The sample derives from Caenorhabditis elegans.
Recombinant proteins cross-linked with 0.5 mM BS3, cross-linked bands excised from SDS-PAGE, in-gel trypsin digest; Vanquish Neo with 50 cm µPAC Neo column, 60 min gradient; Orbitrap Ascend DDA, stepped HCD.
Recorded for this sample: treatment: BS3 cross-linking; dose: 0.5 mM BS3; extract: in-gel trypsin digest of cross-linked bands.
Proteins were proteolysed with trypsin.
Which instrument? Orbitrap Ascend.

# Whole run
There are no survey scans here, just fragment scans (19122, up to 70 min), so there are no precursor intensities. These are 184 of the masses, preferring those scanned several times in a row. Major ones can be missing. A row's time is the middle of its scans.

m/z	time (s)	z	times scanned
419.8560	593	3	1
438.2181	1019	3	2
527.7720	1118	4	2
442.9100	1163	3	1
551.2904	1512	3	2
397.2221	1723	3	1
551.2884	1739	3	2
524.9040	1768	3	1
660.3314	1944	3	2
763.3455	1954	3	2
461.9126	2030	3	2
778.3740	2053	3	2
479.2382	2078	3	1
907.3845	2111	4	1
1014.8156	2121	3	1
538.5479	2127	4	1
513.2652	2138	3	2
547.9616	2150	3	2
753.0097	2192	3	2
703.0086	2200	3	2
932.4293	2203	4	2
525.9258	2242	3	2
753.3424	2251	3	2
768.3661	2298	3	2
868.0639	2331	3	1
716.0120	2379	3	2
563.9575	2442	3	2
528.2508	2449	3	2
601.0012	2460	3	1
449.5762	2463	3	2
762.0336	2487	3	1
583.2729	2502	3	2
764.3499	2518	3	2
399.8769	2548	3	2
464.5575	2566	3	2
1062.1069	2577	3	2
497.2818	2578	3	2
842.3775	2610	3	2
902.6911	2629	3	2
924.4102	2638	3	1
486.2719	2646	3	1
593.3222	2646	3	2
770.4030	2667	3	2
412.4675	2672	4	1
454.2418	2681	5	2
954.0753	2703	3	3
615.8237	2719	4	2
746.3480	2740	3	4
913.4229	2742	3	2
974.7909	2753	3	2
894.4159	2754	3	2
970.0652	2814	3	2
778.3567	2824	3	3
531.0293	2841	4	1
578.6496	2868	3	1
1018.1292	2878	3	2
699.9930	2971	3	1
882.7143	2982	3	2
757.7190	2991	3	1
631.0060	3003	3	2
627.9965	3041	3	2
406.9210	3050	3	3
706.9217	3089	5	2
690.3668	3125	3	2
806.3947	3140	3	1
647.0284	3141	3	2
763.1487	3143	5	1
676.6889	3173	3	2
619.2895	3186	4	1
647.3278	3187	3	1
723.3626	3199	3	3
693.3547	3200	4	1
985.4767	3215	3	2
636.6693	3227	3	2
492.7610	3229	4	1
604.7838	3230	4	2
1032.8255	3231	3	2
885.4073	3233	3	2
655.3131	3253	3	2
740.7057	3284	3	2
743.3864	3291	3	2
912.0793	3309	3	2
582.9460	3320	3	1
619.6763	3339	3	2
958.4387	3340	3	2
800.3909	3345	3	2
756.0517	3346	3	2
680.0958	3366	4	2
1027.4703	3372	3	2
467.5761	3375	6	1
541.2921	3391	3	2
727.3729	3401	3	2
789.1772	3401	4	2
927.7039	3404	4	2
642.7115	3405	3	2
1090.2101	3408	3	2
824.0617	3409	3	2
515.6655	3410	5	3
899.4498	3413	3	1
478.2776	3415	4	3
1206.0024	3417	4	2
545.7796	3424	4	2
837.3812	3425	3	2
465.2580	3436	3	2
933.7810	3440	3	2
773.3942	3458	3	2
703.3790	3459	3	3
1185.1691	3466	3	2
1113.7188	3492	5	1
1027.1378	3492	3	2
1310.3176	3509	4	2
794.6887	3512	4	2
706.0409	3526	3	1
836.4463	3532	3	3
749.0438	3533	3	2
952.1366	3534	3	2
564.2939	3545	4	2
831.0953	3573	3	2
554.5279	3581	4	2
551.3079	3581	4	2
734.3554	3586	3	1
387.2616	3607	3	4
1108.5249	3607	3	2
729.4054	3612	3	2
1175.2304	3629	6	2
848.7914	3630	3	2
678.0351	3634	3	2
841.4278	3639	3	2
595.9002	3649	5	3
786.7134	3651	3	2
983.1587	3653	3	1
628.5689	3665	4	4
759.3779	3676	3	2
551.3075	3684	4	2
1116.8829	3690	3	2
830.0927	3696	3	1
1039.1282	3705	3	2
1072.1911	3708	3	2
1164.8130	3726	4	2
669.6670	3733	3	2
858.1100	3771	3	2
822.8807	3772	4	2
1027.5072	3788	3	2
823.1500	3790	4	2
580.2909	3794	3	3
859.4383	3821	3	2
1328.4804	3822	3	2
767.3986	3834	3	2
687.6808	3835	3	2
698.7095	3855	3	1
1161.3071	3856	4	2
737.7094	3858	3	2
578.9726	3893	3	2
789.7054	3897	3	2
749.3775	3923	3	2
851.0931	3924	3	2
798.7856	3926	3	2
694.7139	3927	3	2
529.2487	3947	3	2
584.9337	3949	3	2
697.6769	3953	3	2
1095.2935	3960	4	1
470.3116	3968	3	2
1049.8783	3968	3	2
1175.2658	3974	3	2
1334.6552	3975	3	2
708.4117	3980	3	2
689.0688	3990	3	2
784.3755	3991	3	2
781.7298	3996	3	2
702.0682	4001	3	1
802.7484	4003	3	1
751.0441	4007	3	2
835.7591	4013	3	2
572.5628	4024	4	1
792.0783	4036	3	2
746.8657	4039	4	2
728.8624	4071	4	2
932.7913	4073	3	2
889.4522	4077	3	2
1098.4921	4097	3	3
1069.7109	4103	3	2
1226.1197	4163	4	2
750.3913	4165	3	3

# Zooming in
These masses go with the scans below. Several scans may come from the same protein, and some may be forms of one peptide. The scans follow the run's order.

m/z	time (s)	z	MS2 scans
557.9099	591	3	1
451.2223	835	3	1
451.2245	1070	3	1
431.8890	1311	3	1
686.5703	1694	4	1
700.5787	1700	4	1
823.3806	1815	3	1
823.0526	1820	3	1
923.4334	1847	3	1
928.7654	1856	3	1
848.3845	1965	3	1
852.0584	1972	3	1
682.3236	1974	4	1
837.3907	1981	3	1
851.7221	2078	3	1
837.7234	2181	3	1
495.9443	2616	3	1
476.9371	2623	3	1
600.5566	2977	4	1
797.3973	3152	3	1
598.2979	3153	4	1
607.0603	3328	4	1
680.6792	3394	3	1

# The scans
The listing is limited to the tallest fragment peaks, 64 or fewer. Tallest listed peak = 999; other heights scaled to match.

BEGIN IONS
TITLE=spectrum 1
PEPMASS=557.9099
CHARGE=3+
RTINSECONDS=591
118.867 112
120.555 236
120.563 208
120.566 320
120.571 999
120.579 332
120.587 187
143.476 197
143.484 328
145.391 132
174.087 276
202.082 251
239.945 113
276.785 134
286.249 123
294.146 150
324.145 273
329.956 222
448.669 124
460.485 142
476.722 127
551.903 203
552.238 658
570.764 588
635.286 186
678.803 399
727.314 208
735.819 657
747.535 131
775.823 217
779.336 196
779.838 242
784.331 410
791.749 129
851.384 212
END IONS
What each peak is:
174.087 → a2+
202.082 → b2+
294.146 → y2+
476.722 → y8++
551.903 → parent-H2O+++
552.238 → parent-NH3+++
570.764 → y10++
635.286 → y11++
678.803 → y12++
727.314 → y13-NH3++
735.819 → y13++
779.336 → y14++
779.838 → y14++ iso1
851.384 → y7+
Assignment: NSNSESTTGEENKM[+15.9949]K - almost certain, 99%
Source protein: Condensin complex subunit capg-1 (capg-1, G5EFJ4)

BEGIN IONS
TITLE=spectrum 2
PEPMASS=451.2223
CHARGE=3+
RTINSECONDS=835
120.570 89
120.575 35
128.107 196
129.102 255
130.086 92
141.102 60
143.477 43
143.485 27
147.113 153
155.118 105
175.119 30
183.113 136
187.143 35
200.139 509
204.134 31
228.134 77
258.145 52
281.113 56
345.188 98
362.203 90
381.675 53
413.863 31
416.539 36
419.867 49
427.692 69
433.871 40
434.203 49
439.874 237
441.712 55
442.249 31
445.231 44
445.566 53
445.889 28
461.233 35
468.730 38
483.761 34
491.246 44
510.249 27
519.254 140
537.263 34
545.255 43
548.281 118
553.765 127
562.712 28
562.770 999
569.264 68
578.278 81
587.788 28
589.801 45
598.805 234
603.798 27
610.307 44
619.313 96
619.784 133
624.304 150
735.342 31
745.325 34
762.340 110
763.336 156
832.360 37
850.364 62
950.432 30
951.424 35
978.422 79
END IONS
What each peak is:
129.102 → y1-H2O+
130.086 → y1-NH3+
147.113 → y1+
200.139 → a2+
228.134 → b2+
258.145 → y2-NH3+
345.188 → int. STR
362.203 → y3+
381.675 → y6-H2O++
468.730 → y7++
491.246 → y4+
510.249 → y8-H2O++
519.254 → y8++
553.765 → y9-H2O++
562.770 → y9++
578.278 → y5+
610.307 → y10-H2O++
619.313 → y10++
762.340 → y6-H2O+
Assignment: NLSTRW[+15.9949]SESQK - about even, 40%
Source protein: Condensin complex subunit capg-1 (capg-1, G5EFJ4), if the peptide is right

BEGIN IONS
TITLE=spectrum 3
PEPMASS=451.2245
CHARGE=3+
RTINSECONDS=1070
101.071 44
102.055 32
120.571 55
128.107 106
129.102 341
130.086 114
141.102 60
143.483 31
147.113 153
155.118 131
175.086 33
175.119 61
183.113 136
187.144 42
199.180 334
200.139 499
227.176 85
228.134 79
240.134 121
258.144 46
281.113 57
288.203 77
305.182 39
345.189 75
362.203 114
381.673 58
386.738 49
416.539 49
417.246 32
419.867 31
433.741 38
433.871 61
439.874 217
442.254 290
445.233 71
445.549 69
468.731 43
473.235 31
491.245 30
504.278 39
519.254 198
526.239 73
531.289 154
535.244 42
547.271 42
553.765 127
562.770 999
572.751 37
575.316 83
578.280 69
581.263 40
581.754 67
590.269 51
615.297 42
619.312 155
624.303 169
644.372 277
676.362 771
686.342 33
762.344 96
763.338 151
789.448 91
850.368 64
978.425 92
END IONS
What each peak is:
101.071 → immonium Q
102.055 → immonium E
129.102 → y1-H2O+
130.086 → y1-NH3+
147.113 → y1+
200.139 → a2+
228.134 → b2+
258.144 → y2-NH3+
345.189 → int. STR
362.203 → y3+
381.673 → y6-H2O++
445.549 → parent-NH3+++
468.731 → y7++
473.235 → y4-H2O+
491.245 → y4+
519.254 → y8++
553.765 → y9-H2O++
562.770 → y9++
578.280 → y5+
619.312 → y10++
762.344 → y6-H2O+
Assignment: NLSTRW[+15.9949]SESQK - more likely than not, 75%
Source protein: Condensin complex subunit capg-1 (capg-1, G5EFJ4), if the peptide is right

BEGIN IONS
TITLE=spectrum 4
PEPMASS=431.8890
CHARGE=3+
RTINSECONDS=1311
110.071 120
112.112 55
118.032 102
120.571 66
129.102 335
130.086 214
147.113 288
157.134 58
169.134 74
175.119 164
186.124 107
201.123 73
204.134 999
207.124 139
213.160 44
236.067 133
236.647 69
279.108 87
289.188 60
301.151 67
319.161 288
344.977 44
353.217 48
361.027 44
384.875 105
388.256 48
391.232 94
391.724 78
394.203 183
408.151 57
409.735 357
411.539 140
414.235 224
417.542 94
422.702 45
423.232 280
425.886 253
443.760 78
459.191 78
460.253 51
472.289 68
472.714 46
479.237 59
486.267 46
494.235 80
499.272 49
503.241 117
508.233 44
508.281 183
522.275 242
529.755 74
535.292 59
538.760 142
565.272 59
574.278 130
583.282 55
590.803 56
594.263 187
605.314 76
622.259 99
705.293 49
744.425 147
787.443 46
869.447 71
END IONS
What each peak is:
110.071 → immonium H
129.102 → y1-H2O+
130.086 → y1-NH3+
147.113 → y1+
201.123 → y2-NH3+
279.108 → b2+
289.188 → y3+
384.875 → y10+++
408.151 → b3+
425.886 → parent-H2O+++
443.760 → y8++
494.235 → b8-H2O++
499.272 → y9-H2O++
503.241 → b8++
508.281 → y9++
529.755 → b9-H2O++
538.760 → b9++
565.272 → b10-H2O++
574.278 → b10++
787.443 → y7+
Assignment: [+26.0157]-DHEVNIRDAAK - highly likely, 85%
Source protein: Condensin complex subunit capg-1 (capg-1, G5EFJ4)

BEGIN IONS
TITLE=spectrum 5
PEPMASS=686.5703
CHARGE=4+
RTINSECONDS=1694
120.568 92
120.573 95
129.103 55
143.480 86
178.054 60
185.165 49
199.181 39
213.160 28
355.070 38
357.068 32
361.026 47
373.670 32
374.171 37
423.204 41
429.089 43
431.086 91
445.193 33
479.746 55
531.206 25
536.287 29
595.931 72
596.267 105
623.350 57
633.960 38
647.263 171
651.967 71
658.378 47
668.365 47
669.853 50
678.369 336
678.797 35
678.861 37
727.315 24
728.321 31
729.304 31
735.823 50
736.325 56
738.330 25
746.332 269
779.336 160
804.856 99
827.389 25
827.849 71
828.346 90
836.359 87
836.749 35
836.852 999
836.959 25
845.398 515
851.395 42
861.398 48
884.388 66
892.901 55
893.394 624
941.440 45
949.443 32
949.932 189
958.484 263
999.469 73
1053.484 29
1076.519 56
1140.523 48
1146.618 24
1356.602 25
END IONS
Compared with scan 1, the neutral mass is about 1071.54 Da heavier. The peaks in common include scan 1's y7+, y12++, y13++ and y14++.
What each peak is:
129.103 → y1-H2O+
185.165 → int. VI-CO
213.160 → int. VI
373.670 → b7++
423.204 → b8++
479.746 → b9++
536.287 → y4+
595.931 → y16+++
596.267 → y16+++ iso1
647.263 → b6+
678.797 → y12++
727.315 → y13-NH3++
728.321 → b7-H2O+
729.304 → b7-NH3+
735.823 → y13++
736.325 → y13++ iso1
746.332 → b7+
779.336 → y14++
804.856 → y15-CH4SO++
827.389 → b8-H2O+
827.849 → y15-H2O++
828.346 → y15-NH3++
836.852 → y15++
845.398 → b8+
851.395 → y7+
861.398 → y16-CH4SO++
884.388 → y16-H2O++
893.394 → y16++
949.932 → y17++
958.484 → b9+
999.469 → y18++
1053.484 → y9+
1076.519 → y10-CH4SO+
1140.523 → y10+
1356.602 → y12+
Assignment: SKDSNDVVILN[+0.9840]SNSESTTGEENKM[+15.9949]K - almost certain, 98%
Source protein: Condensin complex subunit capg-1 (capg-1, G5EFJ4)

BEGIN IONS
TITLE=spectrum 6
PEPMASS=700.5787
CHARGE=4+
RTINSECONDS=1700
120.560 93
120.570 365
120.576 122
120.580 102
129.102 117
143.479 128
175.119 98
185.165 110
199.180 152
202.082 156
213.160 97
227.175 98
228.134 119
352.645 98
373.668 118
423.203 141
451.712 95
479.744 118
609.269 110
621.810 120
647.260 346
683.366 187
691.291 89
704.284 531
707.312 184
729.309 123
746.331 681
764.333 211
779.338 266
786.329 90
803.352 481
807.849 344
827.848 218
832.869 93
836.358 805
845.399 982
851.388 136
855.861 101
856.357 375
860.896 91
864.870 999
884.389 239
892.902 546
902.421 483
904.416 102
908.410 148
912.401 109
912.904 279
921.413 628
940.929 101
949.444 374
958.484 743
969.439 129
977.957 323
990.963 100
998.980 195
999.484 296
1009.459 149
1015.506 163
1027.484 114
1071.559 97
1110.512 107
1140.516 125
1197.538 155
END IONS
What each peak is:
129.102 → y1-H2O+
185.165 → int. VI-CO
199.180 → int. IL-CO
202.082 → int. SN
213.160 → int. VI
227.175 → int. IL
228.134 → int. LN
373.668 → b7++
423.203 → b8++
479.744 → b9++
647.260 → b6+
707.312 → y12++
729.309 → b7-NH3+
746.331 → b7+
764.333 → y13++
807.849 → y14++
832.869 → y15-CH4SO++
845.399 → b8+
851.388 → y6+
855.861 → y15-H2O++
856.357 → y15-NH3++
864.870 → y15++
908.410 → y7+
912.401 → y16-H2O++
912.904 → y16-NH3++
921.413 → y16++
958.484 → b9+
969.439 → y17-NH3++
977.957 → y17++
1009.459 → y8+
1027.484 → y18++
1071.559 → b10+
1110.512 → y9+
1197.538 → y10+
Assignment: SKDSNDVVILNSNSESTTGEENK[+57.0215]M[+15.9949]K - about even, 40%; or SKDSNDVVILNSNSESTTGEE[+57.0215]NKM[+15.9949]K - less likely, 15%; or SKDSNDVVILNSNSESTTGE[+57.0215]ENKM[+15.9949]K - less likely, 15%
Same sequence; the site is what is uncertain.
Source protein: Condensin complex subunit capg-1 (capg-1, G5EFJ4), if the peptide is right

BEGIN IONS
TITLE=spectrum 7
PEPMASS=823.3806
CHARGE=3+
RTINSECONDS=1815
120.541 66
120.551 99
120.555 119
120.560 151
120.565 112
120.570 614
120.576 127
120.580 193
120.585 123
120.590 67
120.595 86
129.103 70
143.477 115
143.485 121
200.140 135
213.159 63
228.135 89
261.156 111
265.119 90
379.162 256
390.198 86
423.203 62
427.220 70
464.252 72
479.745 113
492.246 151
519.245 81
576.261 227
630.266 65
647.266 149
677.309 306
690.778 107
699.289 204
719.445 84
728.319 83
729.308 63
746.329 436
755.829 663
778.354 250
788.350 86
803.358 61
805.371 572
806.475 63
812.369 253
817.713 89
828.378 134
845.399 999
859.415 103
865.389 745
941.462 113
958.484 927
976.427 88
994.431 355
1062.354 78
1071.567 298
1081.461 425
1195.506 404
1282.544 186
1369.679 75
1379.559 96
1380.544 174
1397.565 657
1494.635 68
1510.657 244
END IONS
Relative to scan 5, the neutral mass is about 275.13 Da lighter. Shared peaks include scan 5's b6+, b7+, b8+, b8++, b9+ and b9++. Moved by the same mass: that scan's y4+ to 261.156 (y2+ here), y7+ to 576.261 (y5+ here), y9+ to 778.354 (y7+ here), y10+ to 865.389 (y8+ here), y12+ to 1081.461 (y10+ here).
What each peak is:
129.103 → y1-H2O+
213.159 → int. VI
261.156 → y2+
390.198 → y3+
423.203 → b8++
479.745 → b9++
519.245 → y4+
576.261 → y5+
647.266 → b6+
677.309 → y6+
690.778 → y13-NH3++
699.289 → y13++
728.319 → b7-H2O+
729.308 → b7-NH3+
746.329 → b7+
755.829 → y14++
778.354 → y7+
803.358 → y15-H2O++
812.369 → y15++
828.378 → b8-NH3+
845.399 → b8+
865.389 → y8+
941.462 → b9-NH3+
958.484 → b9+
976.427 → y9-H2O+
994.431 → y9+
1071.567 → b10+
1081.461 → y10+
1195.506 → y11+
1282.544 → y12+
1379.559 → y13-H2O+
1380.544 → y13-NH3+
1397.565 → y13+
1510.657 → y14+
Assignment: SKDSNDVVILN[+0.9840]SNSESTTGEENK - highly likely, 95%
Source protein: Condensin complex subunit capg-1 (capg-1, G5EFJ4)

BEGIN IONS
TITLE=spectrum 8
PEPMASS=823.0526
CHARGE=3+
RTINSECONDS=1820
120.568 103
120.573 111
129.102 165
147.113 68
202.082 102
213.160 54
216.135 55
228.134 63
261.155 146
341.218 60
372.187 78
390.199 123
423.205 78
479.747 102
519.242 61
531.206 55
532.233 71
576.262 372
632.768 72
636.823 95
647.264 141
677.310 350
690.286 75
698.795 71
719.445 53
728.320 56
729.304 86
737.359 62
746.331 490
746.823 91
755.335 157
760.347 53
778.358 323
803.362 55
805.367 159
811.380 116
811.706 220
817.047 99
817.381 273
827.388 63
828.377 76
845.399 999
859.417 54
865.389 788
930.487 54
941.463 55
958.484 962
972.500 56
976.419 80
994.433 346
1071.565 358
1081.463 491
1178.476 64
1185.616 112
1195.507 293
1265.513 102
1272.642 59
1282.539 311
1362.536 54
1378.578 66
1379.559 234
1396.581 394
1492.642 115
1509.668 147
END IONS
Relative to scan 7, this peptide measures about 0.98 Da lighter. The peaks in common include that scan's y5+, y6+, y7+, y8+, y9+, y10+, y11+ and y12+. Shifted by that mass, divided by the ion's charge: that scan's y13+ to 1396.581, y13++ to 698.795, y14+ to 1509.668, y14++ to 755.335.
What each peak is:
129.102 → y1-H2O+
147.113 → y1+
202.082 → int. SN
213.160 → int. VI
216.135 → b2+
228.134 → int. LN
261.155 → y2+
341.218 → int. ILN
372.187 → y3-H2O+
390.199 → y3+
423.205 → b8++
479.747 → b9++
519.242 → y4+
532.233 → b5+
576.262 → y5+
632.768 → y12-H2O++
636.823 → b12++
647.264 → b6+
677.310 → y6+
690.286 → y13-NH3++
698.795 → y13++
728.320 → b7-H2O+
729.304 → b7-NH3+
737.359 → b14++
746.331 → b7+
746.823 → y14-NH3++
755.335 → y14++
760.347 → y7-H2O+
778.358 → y7+
803.362 → y15-NH3++
817.047 → parent-H2O+++
817.381 → parent-NH3+++
827.388 → b8-H2O+
828.377 → b8-NH3+
845.399 → b8+
865.389 → y8+
930.487 → a9+
941.463 → b9-NH3+
958.484 → b9+
976.419 → y9-H2O+
994.433 → y9+
1071.565 → b10+
1081.463 → y10+
1178.476 → y11-NH3+
1185.616 → b11+
1195.507 → y11+
1265.513 → y12-NH3+
1272.642 → b12+
1282.539 → y12+
1378.578 → y13-H2O+
1379.559 → y13-NH3+
1396.581 → y13+
1492.642 → y14-NH3+
1509.668 → y14+
Assignment: SKDSNDVVILNSNSESTTGEENK - almost certain, 99%
Source protein: Condensin complex subunit capg-1 (capg-1, G5EFJ4)

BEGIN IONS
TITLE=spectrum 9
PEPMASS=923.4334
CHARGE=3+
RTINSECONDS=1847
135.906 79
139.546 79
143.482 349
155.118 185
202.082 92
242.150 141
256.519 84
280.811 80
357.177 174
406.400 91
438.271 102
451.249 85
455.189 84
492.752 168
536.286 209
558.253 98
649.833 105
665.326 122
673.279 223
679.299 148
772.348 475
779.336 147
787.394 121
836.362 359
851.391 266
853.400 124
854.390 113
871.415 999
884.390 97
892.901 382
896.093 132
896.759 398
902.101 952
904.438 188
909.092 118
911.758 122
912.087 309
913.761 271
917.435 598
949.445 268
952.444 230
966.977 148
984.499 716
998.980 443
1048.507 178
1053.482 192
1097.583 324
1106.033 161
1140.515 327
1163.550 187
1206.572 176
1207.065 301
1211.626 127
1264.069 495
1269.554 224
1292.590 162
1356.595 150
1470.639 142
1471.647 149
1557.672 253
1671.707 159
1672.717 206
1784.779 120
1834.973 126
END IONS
Relative to scan 5, this peptide measures about 25.03 Da heavier. Shared peaks include scan 5's y4+, y7+, y9+, y10+, y12+ and y14++.
What each peak is:
202.082 → int. SN
242.150 → b2+
357.177 → b3+
492.752 → b9++
536.286 → y4+
558.253 → b5+
649.833 → b12++
665.326 → y5+
673.279 → b6+
772.348 → b7+
779.336 → y14++
787.394 → y7-CH4SO+
836.362 → y15++
851.391 → y7+
853.400 → b8-H2O+
854.390 → b8-NH3+
871.415 → b8+
884.390 → y16-NH3++
892.901 → y16++
902.101 → parent-CH4SO+++
917.435 → parent-H2O+++
949.445 → y17++
952.444 → y8+
966.977 → y18-CH4SO++
984.499 → b9+
998.980 → y18++
1048.507 → y19++
1053.482 → y9+
1097.583 → b10+
1106.033 → y20++
1140.515 → y10+
1206.572 → y22++
1207.065 → y22++ iso1
1211.626 → b11+
1264.069 → y23++
1269.554 → y11+
1292.590 → y12-CH4SO+
1356.595 → y12+
1470.639 → y13+
1471.647 → y13+ iso1
1557.672 → y14+
1671.707 → y15+
1672.717 → y15+ iso1
1784.779 → y16+
Assignment: [+26.0157]-SKDSNDVVILNSNSESTTGEENKM[+15.9949]K - highly likely, 85%
Source protein: Condensin complex subunit capg-1 (capg-1, G5EFJ4)

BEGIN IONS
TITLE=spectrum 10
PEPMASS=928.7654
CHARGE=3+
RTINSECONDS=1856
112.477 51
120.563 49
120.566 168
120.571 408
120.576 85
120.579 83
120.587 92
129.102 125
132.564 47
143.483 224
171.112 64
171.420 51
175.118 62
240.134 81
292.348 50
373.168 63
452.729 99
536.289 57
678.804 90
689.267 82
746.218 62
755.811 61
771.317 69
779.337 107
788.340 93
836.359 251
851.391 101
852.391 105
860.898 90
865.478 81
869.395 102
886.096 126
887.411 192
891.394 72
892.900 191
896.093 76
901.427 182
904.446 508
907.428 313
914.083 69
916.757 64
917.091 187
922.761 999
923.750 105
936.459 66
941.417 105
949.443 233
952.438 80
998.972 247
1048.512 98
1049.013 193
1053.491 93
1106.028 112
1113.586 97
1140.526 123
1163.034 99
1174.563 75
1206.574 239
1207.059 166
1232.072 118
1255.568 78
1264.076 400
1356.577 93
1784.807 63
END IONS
Against scan 9, the neutral mass is about 16.00 Da heavier. The peaks in common include that scan's y16+, y16++, y17++, y18++, y19++, y20++, y22++ and y23++. Moved by the same mass: scan 9's b3+ to 373.168, b6+ to 689.267, b7+ to 788.340, b8+ to 887.411, b10+ to 1113.586.
What each peak is:
120.571 → b2-H2O++
129.102 → y1-H2O+
240.134 → b2-H2O+
373.168 → b3+
536.289 → y4+
678.804 → y12++
689.267 → b6+
771.317 → b7-NH3+
779.337 → y14++
788.340 → b7+
836.359 → y15++
851.391 → y7+
852.391 → y7+ iso1
860.898 → y16-CH4SO++
869.395 → b8-H2O+
887.411 → b8+
892.900 → y16++
907.428 → parent-CH4SO+++
922.761 → parent-H2O+++
949.443 → y17++
952.438 → y8+
998.972 → y18++
1048.512 → y19++
1049.013 → y19++ iso1
1053.491 → y9+
1106.028 → y20++
1113.586 → b10+
1140.526 → y10+
1163.034 → y21++
1174.563 → y22-CH4SO++
1206.574 → y22++
1232.072 → y23-CH4SO++
1255.568 → y23-NH3++
1264.076 → y23++
1356.577 → y12+
1784.807 → y16+
Assignment: [+42.0106]-SKDSNDVVILNSNSESTTGEENKM[+15.9949]K - more likely than not, 75%; or SK[+42.0106]DSNDVVILNSNSESTTGEENKM[+15.9949]K - less likely, 15%
Same sequence; the site is what is uncertain.
Source protein: Condensin complex subunit capg-1 (capg-1, G5EFJ4)

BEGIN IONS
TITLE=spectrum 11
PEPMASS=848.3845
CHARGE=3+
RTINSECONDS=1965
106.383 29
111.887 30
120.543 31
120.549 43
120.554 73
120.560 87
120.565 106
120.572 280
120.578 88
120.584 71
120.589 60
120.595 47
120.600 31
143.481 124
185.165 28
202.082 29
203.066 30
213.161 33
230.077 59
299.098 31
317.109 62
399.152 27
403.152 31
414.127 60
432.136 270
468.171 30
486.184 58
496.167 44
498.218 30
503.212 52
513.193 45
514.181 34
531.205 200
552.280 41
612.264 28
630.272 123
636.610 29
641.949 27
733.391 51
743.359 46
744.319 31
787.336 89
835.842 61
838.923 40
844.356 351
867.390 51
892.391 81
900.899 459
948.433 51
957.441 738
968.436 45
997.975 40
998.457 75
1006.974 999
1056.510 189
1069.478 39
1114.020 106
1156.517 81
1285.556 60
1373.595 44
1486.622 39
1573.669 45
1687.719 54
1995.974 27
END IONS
What each peak is:
185.165 → int. VI-CO
202.082 → int. SN
203.066 → b2+
213.161 → int. VI
230.077 → int. ND
299.098 → b3-H2O+
317.109 → b3+
414.127 → b4-H2O+
432.136 → b4+
503.212 → a5+
513.193 → b5-H2O+
514.181 → b5-NH3+
531.205 → b5+
552.280 → y4+
612.264 → b6-H2O+
630.272 → b6+
743.359 → b7+
787.336 → y14++
835.842 → y15-NH3++
844.356 → y15++
867.390 → y7+
892.391 → y16-NH3++
900.899 → y16++
948.433 → y17-H2O++
957.441 → y17++
968.436 → y8+
997.975 → y18-H2O++
998.457 → y18-NH3++
1006.974 → y18++
1056.510 → y19++
1069.478 → y9+
1114.020 → y20++
1156.517 → y10+
1285.556 → y11+
1486.622 → y13+
1573.669 → y14+
1687.719 → y15+
Assignment: DSNDVVILNSNSESTTGEENKM[+31.9898]K - highly likely, 90%
Source protein: Condensin complex subunit capg-1 (capg-1, G5EFJ4)

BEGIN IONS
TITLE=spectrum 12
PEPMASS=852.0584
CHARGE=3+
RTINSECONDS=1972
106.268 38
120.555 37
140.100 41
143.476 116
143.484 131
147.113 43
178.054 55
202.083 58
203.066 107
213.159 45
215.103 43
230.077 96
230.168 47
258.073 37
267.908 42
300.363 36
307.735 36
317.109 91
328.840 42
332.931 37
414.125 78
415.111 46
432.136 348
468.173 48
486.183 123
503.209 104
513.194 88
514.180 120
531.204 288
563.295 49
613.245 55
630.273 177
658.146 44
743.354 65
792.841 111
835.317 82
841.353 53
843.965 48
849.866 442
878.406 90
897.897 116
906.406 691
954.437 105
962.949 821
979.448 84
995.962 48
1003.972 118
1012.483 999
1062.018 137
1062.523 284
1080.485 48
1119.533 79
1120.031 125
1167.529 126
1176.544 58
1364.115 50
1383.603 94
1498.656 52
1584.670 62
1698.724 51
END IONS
What each peak is: none
Assignment: unknown

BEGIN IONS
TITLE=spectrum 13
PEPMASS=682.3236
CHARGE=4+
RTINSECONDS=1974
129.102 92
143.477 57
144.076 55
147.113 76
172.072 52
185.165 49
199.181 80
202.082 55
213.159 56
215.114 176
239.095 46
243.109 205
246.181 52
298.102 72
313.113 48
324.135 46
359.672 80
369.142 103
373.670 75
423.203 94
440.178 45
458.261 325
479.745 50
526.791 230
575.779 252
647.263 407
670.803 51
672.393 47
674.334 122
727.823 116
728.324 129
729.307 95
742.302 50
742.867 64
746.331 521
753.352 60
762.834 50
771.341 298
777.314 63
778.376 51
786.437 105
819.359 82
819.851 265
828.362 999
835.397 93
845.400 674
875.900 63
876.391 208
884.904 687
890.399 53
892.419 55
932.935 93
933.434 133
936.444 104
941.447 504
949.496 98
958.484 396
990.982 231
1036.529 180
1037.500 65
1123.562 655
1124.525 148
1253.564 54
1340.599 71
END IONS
Against scan 8, the neutral mass is about 259.13 Da heavier. Recurring here: that scan's b6+, b7+, b8+, b8++, b9+, b9++ and y1+. Shifted by that mass: that scan's y4+ to 778.376 (y6+ here), y5+ to 835.397 (y7+ here), y6+ to 936.444 (y8+ here), y7+ to 1037.500 (y9+ here), y8+ to 1124.525 (y10+ here).
What each peak is:
129.102 → y1-H2O+
147.113 → y1+
185.165 → int. VI-CO
202.082 → int. SN
213.159 → int. VI
324.135 → b6++
373.670 → b7++
423.203 → b8++
479.745 → b9++
647.263 → b6+
670.803 → y12++
727.823 → y13++
728.324 → b7-H2O+
729.307 → b7-NH3+
746.331 → b7+
762.834 → y14-NH3++
771.341 → y14++
778.376 → y6+
819.359 → y15-H2O++
819.851 → y15-NH3++
828.362 → y15++
835.397 → y7+
845.400 → b8+
875.900 → y16-H2O++
876.391 → y16-NH3++
884.904 → y16++
932.935 → y17-NH3++
933.434 → y17-NH3++ iso1
936.444 → y8+
941.447 → y17++
958.484 → b9+
990.982 → y18++
1037.500 → y9+
1124.525 → y10+
1253.564 → y11+
1340.599 → y12+
Assignment: SKDSNDVVILNSNSESTTGEENKMK - almost certain, 99%
Source protein: Condensin complex subunit capg-1 (capg-1, G5EFJ4)

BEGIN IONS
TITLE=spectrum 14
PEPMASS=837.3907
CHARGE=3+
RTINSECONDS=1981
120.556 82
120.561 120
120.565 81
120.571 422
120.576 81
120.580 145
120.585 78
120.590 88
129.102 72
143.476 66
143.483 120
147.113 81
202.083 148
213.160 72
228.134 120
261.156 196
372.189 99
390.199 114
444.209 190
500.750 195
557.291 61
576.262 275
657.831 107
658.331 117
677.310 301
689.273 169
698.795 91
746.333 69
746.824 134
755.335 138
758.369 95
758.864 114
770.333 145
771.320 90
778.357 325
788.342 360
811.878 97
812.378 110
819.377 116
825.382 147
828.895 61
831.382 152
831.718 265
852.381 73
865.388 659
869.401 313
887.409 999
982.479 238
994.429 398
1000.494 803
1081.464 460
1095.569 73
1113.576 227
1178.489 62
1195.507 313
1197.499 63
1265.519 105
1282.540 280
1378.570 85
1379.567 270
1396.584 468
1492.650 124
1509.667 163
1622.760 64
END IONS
Against scan 8, the neutral mass is about 43.01 Da heavier. Recurring here: scan 8's y9+, y10+, y11+, y12+, y13+, y13++, y14+ and y14++. Shifted by that mass, divided by the ion's charge: scan 8's b12++ to 658.331, b14++ to 758.864.
What each peak is:
129.102 → y1-H2O+
147.113 → y1+
202.083 → int. SN
213.160 → int. VI
228.134 → int. LN
261.156 → y2+
372.189 → y3-H2O+
390.199 → y3+
576.262 → y5+
658.331 → b12++
677.310 → y6+
698.795 → y13++
746.333 → y14-H2O++
746.824 → y14-NH3++
755.335 → y14++
758.864 → b14++
771.320 → b7-H2O+
778.357 → y7+
811.878 → y15++
812.378 → y15++ iso1
831.382 → parent-H2O+++
831.718 → parent-NH3+++
865.388 → y8+
994.429 → y9+
1081.464 → y10+
1178.489 → y11-NH3+
1195.507 → y11+
1265.519 → y12-NH3+
1282.540 → y12+
1378.570 → y13-H2O+
1379.567 → y13-NH3+
1396.584 → y13+
1492.650 → y14-NH3+
1509.667 → y14+
1622.760 → y15+
Assignment: SK[+43.0058]DSNDVVILNSNSESTTGEENK - highly likely, 90%
Source protein: Condensin complex subunit capg-1 (capg-1, G5EFJ4)

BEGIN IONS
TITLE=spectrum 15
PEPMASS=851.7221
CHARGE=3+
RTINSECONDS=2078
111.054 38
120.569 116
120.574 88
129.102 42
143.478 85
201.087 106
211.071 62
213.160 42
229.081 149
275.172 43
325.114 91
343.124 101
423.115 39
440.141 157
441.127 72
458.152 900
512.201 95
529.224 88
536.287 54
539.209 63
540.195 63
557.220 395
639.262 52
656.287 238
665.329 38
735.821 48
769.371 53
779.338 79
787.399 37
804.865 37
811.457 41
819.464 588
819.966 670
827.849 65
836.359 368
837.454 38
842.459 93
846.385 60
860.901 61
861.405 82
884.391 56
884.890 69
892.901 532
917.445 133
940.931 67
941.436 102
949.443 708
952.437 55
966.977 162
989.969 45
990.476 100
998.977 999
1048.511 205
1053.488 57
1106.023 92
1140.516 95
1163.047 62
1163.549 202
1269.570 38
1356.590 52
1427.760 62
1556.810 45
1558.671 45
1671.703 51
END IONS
What each peak is: none
Assignment: no peptide assigned

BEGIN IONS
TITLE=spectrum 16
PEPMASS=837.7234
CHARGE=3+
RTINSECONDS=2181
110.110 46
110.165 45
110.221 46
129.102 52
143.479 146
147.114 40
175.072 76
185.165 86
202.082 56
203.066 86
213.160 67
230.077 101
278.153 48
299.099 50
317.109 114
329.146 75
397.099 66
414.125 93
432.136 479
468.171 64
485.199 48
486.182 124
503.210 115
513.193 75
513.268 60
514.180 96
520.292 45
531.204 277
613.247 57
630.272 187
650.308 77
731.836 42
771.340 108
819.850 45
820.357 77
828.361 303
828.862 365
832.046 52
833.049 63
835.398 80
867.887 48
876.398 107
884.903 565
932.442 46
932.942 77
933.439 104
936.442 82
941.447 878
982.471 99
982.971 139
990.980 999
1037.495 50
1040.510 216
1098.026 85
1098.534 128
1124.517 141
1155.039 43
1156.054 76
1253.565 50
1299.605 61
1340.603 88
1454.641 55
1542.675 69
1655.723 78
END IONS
Against scan 11, this peptide measures about 31.98 Da lighter. The peaks in common include that scan's b2+, b3+, b4+, b5+ and b6+. Moved by the same mass: scan 11's y4+ to 520.292, y7+ to 835.398, y8+ to 936.442, y9+ to 1037.495, y10+ to 1124.517.
What each peak is:
129.102 → y1-H2O+
147.114 → y1+
175.072 → a2+
185.165 → int. VI-CO
202.082 → int. SN
203.066 → b2+
213.160 → int. VI
230.077 → int. ND
278.153 → y2+
299.099 → b3-H2O+
317.109 → b3+
329.146 → int. NDV
414.125 → b4-H2O+
432.136 → b4+
503.210 → a5+
513.193 → b5-H2O+
514.180 → b5-NH3+
520.292 → y4+
531.204 → b5+
613.247 → b6-NH3+
630.272 → b6+
771.340 → y14++
819.850 → y15-NH3++
820.357 → y15-NH3++ iso1
828.361 → y15++
828.862 → y15++ iso1
832.046 → parent-NH3+++
835.398 → y7+
876.398 → y16-NH3++
884.903 → y16++
932.442 → y17-H2O++
932.942 → y17-H2O++ iso1
933.439 → y17-H2O++ iso2
936.442 → y8+
941.447 → y17++
982.471 → y18-NH3++
982.971 → y18-NH3++ iso1
990.980 → y18++
1037.495 → y9+
1040.510 → y19++
1098.026 → y20++
1098.534 → y20++ iso1
1124.517 → y10+
1155.039 → y21++
1253.565 → y11+
1340.603 → y12+
1454.641 → y13+
1655.723 → y15+
Assignment: DSNDVVILNSNSESTTGEENKMK - almost certain, 99%
Source protein: Condensin complex subunit capg-1 (capg-1, G5EFJ4)

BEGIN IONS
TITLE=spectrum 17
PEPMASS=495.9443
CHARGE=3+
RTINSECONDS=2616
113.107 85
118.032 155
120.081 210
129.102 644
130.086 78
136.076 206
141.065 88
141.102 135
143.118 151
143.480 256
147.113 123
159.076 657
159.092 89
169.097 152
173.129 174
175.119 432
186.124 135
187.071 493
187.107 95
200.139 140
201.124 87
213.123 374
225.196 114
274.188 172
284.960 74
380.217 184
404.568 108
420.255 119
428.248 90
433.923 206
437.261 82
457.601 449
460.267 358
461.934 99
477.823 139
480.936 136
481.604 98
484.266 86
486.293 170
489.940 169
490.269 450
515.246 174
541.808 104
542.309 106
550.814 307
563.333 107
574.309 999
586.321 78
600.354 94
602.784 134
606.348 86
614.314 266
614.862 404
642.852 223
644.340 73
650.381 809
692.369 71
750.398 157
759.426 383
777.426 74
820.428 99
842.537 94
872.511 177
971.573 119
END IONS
What each peak is:
159.076 → a2+
159.092 → immonium W
175.119 → y1+
187.071 → b2+
200.139 → int. AK
274.188 → y2+
380.217 → y5++
428.248 → y6-NH3++
433.923 → y10+++
457.601 → y11+++
460.267 → y3+
486.293 → y7++
489.940 → parent-H2O+++
490.269 → parent-NH3+++
515.246 → b5+
541.808 → y8-H2O++
542.309 → y8-H2O++ iso1
550.814 → y8++
574.309 → y4+
586.321 → a6+
606.348 → y9-NH3++
614.314 → b6+
614.862 → y9++
650.381 → y10++
759.426 → y5+
872.511 → y6+
971.573 → y7+
Assignment: DAAKEVLK[+57.0215]NWVR - highly likely, 90%
Source protein: Condensin complex subunit capg-1 (capg-1, G5EFJ4)

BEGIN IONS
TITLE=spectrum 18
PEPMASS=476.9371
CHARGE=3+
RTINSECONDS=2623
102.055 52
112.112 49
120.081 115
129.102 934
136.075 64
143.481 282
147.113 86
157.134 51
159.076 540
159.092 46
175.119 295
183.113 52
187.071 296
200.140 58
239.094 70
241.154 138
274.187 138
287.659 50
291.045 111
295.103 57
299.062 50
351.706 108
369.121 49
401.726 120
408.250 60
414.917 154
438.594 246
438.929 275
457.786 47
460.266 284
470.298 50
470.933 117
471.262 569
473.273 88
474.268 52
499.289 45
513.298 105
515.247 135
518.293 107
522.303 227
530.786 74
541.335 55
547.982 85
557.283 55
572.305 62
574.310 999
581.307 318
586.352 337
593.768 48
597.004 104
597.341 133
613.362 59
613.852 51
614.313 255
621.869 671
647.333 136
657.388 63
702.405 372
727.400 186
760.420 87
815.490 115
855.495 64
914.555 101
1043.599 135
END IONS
Compared with scan 17, this peptide measures about 57.02 Da lighter. Shared peaks include scan 17's b2+, b5+, b6+, y1+, y2+, y3+ and y4+. Moved by the same mass, divided by the ion's charge: scan 17's y5+ to 702.405, y5++ to 351.706, y6+ to 815.490, y7+ to 914.555, y7++ to 457.786.
What each peak is:
102.055 → immonium E
159.076 → a2+
159.092 → immonium W
175.119 → y1+
187.071 → b2+
200.140 → int. AK
274.187 → y2+
287.659 → y4++
351.706 → y5++
408.250 → y6++
414.917 → y10+++
438.594 → y11+++
438.929 → y11+++ iso1
457.786 → y7++
460.266 → y3+
470.298 → int. KEVL
470.933 → parent-H2O+++
471.262 → parent-NH3+++
513.298 → y8-H2O++
515.247 → b5+
522.303 → y8++
557.283 → y4-NH3+
574.310 → y4+
586.352 → y9++
613.362 → y10-NH3++
614.313 → b6+
621.869 → y10++
657.388 → y11++
702.405 → y5+
727.400 → b7+
815.490 → y6+
855.495 → b8+
914.555 → y7+
1043.599 → y8+
Assignment: DAAKEVLKNWVR - almost certain, 99%
Source protein: Condensin complex subunit capg-1 (capg-1, G5EFJ4)

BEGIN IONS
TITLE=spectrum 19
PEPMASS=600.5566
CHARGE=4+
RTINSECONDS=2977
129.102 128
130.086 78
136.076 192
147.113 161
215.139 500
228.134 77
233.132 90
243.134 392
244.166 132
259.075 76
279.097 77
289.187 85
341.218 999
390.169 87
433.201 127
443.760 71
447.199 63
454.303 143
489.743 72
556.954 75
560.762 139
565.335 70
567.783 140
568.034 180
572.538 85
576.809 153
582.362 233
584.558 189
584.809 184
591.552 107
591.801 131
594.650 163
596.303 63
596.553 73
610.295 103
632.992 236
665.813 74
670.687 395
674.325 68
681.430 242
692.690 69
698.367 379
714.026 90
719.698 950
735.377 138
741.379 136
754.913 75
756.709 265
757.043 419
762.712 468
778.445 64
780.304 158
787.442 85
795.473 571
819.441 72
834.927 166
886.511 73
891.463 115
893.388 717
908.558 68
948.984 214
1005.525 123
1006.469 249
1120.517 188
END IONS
Against scan 4, this peptide measures about 1105.55 Da heavier. Recurring here: that scan's y1+, y3+, y7+ and y8++.
What each peak is:
129.102 → y1-H2O+
130.086 → y1-NH3+
147.113 → y1+
215.139 → a2+
228.134 → int. NI
243.134 → b2+
289.187 → y3+
390.169 → b3+
443.760 → y8++
556.954 → y14+++
576.809 → y10++
584.558 → parent-CH4SO++++
584.809 → parent-CH4SO++++ iso1
594.650 → y15+++
596.303 → parent-NH3++++
596.553 → parent-NH3++++ iso1
632.992 → y16+++
670.687 → y17+++
698.367 → y12++
719.698 → y18+++
754.913 → y13++
762.712 → y19+++
787.442 → y7+
834.927 → y14++
886.511 → y8+
891.463 → y15++
948.984 → y16++
1005.525 → y17++
Assignment: IEM[+15.9949]LDLC[+57.0215]LKDHEVNIRDAAK - almost certain, 99%
Source protein: Condensin complex subunit capg-1 (capg-1, G5EFJ4)
Likely co-fragmented peptide: YDEKEDLLNVQIPPK (3+), giving y2+ 244.166, b2+ 279.097, y3+ 341.218, y4+ 454.303, y5+ 582.362, y6+ 681.430, b6+ 780.304, y7+ 795.473, b7+ 893.388, y8+ 908.558, b8+ 1006.469, b9+ 1120.517

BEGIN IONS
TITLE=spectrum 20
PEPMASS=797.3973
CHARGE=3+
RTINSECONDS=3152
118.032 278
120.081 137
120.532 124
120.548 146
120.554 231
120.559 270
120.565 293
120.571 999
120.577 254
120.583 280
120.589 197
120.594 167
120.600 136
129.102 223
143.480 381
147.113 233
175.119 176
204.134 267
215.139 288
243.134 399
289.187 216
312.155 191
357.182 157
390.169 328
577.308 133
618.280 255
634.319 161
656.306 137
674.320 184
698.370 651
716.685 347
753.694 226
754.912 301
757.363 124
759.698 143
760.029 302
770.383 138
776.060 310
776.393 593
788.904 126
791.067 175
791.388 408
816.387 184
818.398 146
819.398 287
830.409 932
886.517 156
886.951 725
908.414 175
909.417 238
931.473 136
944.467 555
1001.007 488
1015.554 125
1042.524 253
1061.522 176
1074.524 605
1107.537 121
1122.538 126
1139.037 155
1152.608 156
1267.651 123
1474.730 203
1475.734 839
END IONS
Relative to scan 19, the neutral mass is about 9.03 Da lighter. Recurring here: scan 19's b2+, b3+, y1+, y3+, y8+, y12++ and y13++. Moved by the same mass, divided by the ion's charge: that scan's y14++ to 830.409, y15++ to 886.951, y16++ to 944.467, y17++ to 1001.007, y18+++ to 716.685.
What each peak is:
129.102 → y1-H2O+
147.113 → y1+
215.139 → a2+
243.134 → b2+
289.187 → y3+
390.169 → b3+
618.280 → b5+
634.319 → y11++
698.370 → y12++
716.685 → y18+++
754.912 → y13++
759.698 → y19+++
760.029 → y19+++ iso1
776.060 → parent-CH4SO+++
776.393 → parent-CH4SO+++ iso1
791.388 → parent-H2O+++
830.409 → y14++
886.517 → y8+
886.951 → y15++
944.467 → y16++
1001.007 → y17++
1015.554 → y9+
1042.524 → y18-CH4SO++
1074.524 → y18++
1122.538 → b19++
1139.037 → y19++
1152.608 → y10+
Assignment: IEM[+15.9949]LDLC[+47.9847]LKDHEVNIRDAAK - highly likely, 90%
Source protein: Condensin complex subunit capg-1 (capg-1, G5EFJ4)

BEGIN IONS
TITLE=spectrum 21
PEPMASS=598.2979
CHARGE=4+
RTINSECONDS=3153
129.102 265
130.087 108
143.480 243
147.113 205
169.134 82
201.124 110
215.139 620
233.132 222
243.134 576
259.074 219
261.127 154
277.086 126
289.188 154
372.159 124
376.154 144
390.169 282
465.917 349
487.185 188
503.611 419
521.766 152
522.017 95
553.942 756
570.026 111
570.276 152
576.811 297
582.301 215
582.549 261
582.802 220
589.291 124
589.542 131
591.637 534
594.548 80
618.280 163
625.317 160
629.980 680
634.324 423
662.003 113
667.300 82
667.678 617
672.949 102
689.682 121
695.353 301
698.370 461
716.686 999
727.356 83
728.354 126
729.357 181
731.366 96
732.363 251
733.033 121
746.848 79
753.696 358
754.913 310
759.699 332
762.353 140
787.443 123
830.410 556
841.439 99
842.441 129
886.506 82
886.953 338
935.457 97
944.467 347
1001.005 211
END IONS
Same neutral mass as scan 20, at another charge and at about the same time. Recurring here: scan 20's y12++, y13++, y14++, y15++, y16++, y17++, y18+++ and y19+++.
What each peak is:
129.102 → y1-H2O+
130.087 → y1-NH3+
147.113 → y1+
201.124 → y2-NH3+
215.139 → a2+
233.132 → int. M[+15.9949]L-CO
243.134 → b2+
259.074 → int. EM[+15.9949]-H2O
261.127 → int. M[+15.9949]L
277.086 → int. EM[+15.9949]
289.188 → y3+
372.159 → b3-H2O+
376.154 → int. M[+15.9949]LD
390.169 → b3+
465.917 → y12+++
503.611 → y13+++
553.942 → y14+++
570.026 → y19++++
570.276 → y19++++ iso1
576.811 → y10++
582.301 → parent-CH4SO++++
582.549 → parent-CH4SO++++ iso1
582.802 → parent-CH4SO++++ iso2
591.637 → y15+++
618.280 → b5+
625.317 → y11-H2O++
629.980 → y16+++
634.324 → y11++
667.678 → y17+++
698.370 → y12++
716.686 → y18+++
731.366 → b6+
754.913 → y13++
759.699 → y19+++
787.443 → y7+
830.410 → y14++
886.506 → y8+
886.953 → y15++
935.457 → y16-H2O++
944.467 → y16++
1001.005 → y17++
Assignment: IEM[+15.9949]LDLC[+47.9847]LKDHEVNIRDAAK - highly likely, 90%
Source protein: Condensin complex subunit capg-1 (capg-1, G5EFJ4)

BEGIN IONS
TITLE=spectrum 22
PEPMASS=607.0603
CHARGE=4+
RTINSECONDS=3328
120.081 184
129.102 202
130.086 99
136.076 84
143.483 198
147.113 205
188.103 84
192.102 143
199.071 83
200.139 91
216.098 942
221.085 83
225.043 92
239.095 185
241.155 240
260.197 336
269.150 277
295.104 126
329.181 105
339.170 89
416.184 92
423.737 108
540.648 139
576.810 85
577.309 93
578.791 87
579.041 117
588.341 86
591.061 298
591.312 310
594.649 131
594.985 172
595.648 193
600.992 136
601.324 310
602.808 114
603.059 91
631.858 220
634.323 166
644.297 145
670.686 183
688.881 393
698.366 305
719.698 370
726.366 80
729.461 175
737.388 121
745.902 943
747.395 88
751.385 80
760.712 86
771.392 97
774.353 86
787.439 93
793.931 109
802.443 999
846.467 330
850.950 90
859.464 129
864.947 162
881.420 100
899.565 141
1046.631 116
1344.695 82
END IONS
What each peak is:
129.102 → y1-H2O+
130.086 → y1-NH3+
147.113 → y1+
200.139 → y2-H2O+
241.155 → a2+
269.150 → b2+
416.184 → b3+
576.810 → y10++
577.309 → y10++ iso1
591.061 → parent-CH4SO++++
591.312 → parent-CH4SO++++ iso1
594.649 → y15+++
594.985 → y15+++ iso1
602.808 → parent-NH3++++
603.059 → parent-NH3++++ iso1
634.323 → y11++
644.297 → b5+
670.686 → y17+++
698.366 → y12++
719.698 → y18+++
745.902 → y13-H2O++
787.439 → y7+
Assignment: [+26.0157]-IEM[+15.9949]LDLC[+57.0215]LKDHEVNIRDAAK - less likely, 35%
Source protein: Condensin complex subunit capg-1 (capg-1, G5EFJ4), if the peptide is right

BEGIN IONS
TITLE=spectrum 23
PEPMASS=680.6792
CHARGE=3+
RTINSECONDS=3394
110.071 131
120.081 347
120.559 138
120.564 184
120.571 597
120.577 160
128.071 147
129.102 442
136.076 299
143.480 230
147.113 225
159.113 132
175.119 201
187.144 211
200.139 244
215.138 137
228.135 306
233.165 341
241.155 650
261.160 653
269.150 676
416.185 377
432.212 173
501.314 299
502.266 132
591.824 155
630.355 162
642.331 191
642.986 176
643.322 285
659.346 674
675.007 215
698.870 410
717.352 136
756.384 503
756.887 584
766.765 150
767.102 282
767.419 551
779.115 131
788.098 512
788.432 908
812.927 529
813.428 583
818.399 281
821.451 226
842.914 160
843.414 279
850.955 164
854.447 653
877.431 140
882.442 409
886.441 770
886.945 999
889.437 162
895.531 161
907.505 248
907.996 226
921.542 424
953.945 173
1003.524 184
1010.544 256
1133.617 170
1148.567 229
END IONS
What each peak is:
110.071 → immonium H
175.119 → y1+
241.155 → a2+
269.150 → b2+
416.185 → b3+
501.314 → y4+
630.355 → y5+
642.331 → y10++
659.346 → parent-CH4SO+++
675.007 → parent-NH3+++
698.870 → y11++
756.384 → y12++
756.887 → y12++ iso1
767.419 → y6+
812.927 → y13++
813.428 → y13++ iso1
854.447 → y14-CH4SO++
877.431 → y14-H2O++
882.442 → y7+
886.441 → y14++
886.945 → y14++ iso1
1010.544 → y8+
Assignment: [+26.0157]-IEM[+15.9949]LDLC[+57.0215]LKDHEVNIR - highly likely, 85%
Source protein: Condensin complex subunit capg-1 (capg-1, G5EFJ4)

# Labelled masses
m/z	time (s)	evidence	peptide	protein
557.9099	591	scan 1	NSNSESTTGEENKM[+15.9949]K	capg-1
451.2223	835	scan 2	NLSTRW[+15.9949]SESQK (only a guess)	capg-1, if the peptide is right
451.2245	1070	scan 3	NLSTRW[+15.9949]SESQK (uncertain)	capg-1, if the peptide is right
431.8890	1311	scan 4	[+26.0157]-DHEVNIRDAAK	capg-1
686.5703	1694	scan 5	SKDSNDVVILN[+0.9840]SNSESTTGEENKM[+15.9949]K	capg-1
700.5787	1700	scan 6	SKDSNDVVILNSNSESTTGEENK[+57.0215]M[+15.9949]K (only a guess)	capg-1, if the peptide is right
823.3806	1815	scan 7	SKDSNDVVILN[+0.9840]SNSESTTGEENK	capg-1
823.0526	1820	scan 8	SKDSNDVVILNSNSESTTGEENK	capg-1
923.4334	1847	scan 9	[+26.0157]-SKDSNDVVILNSNSESTTGEENKM[+15.9949]K	capg-1
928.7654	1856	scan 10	[+42.0106]-SKDSNDVVILNSNSESTTGEENKM[+15.9949]K (site uncertain)	capg-1
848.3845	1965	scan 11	DSNDVVILNSNSESTTGEENKM[+31.9898]K	capg-1
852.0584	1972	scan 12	unassigned	-
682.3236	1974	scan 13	SKDSNDVVILNSNSESTTGEENKMK	capg-1
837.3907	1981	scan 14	SK[+43.0058]DSNDVVILNSNSESTTGEENK	capg-1
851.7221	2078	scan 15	unassigned	-
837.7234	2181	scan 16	DSNDVVILNSNSESTTGEENKMK	capg-1
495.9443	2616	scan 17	DAAKEVLK[+57.0215]NWVR	capg-1
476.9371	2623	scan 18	DAAKEVLKNWVR	capg-1
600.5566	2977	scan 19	IEM[+15.9949]LDLC[+57.0215]LKDHEVNIRDAAK	capg-1
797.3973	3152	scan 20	IEM[+15.9949]LDLC[+47.9847]LKDHEVNIRDAAK	capg-1
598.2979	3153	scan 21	IEM[+15.9949]LDLC[+47.9847]LKDHEVNIRDAAK	capg-1
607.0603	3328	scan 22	[+26.0157]-IEM[+15.9949]LDLC[+57.0215]LKDHEVNIRDAAK (only a guess)	capg-1, if the peptide is right
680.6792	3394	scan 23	[+26.0157]-IEM[+15.9949]LDLC[+57.0215]LKDHEVNIR	capg-1

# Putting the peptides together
- Scans 1, 4, 5, 7, 8, 9, 10, 11, 13, 14, 16, 17, 18, 19, 20, 21 and 23: 8 peptides of Condensin complex subunit capg-1 (capg-1, G5EFJ4). These scans cover residues 341-368 and 380-404 of its 1153 residues. Scans 2, 3, 6 and 22 may belong here too.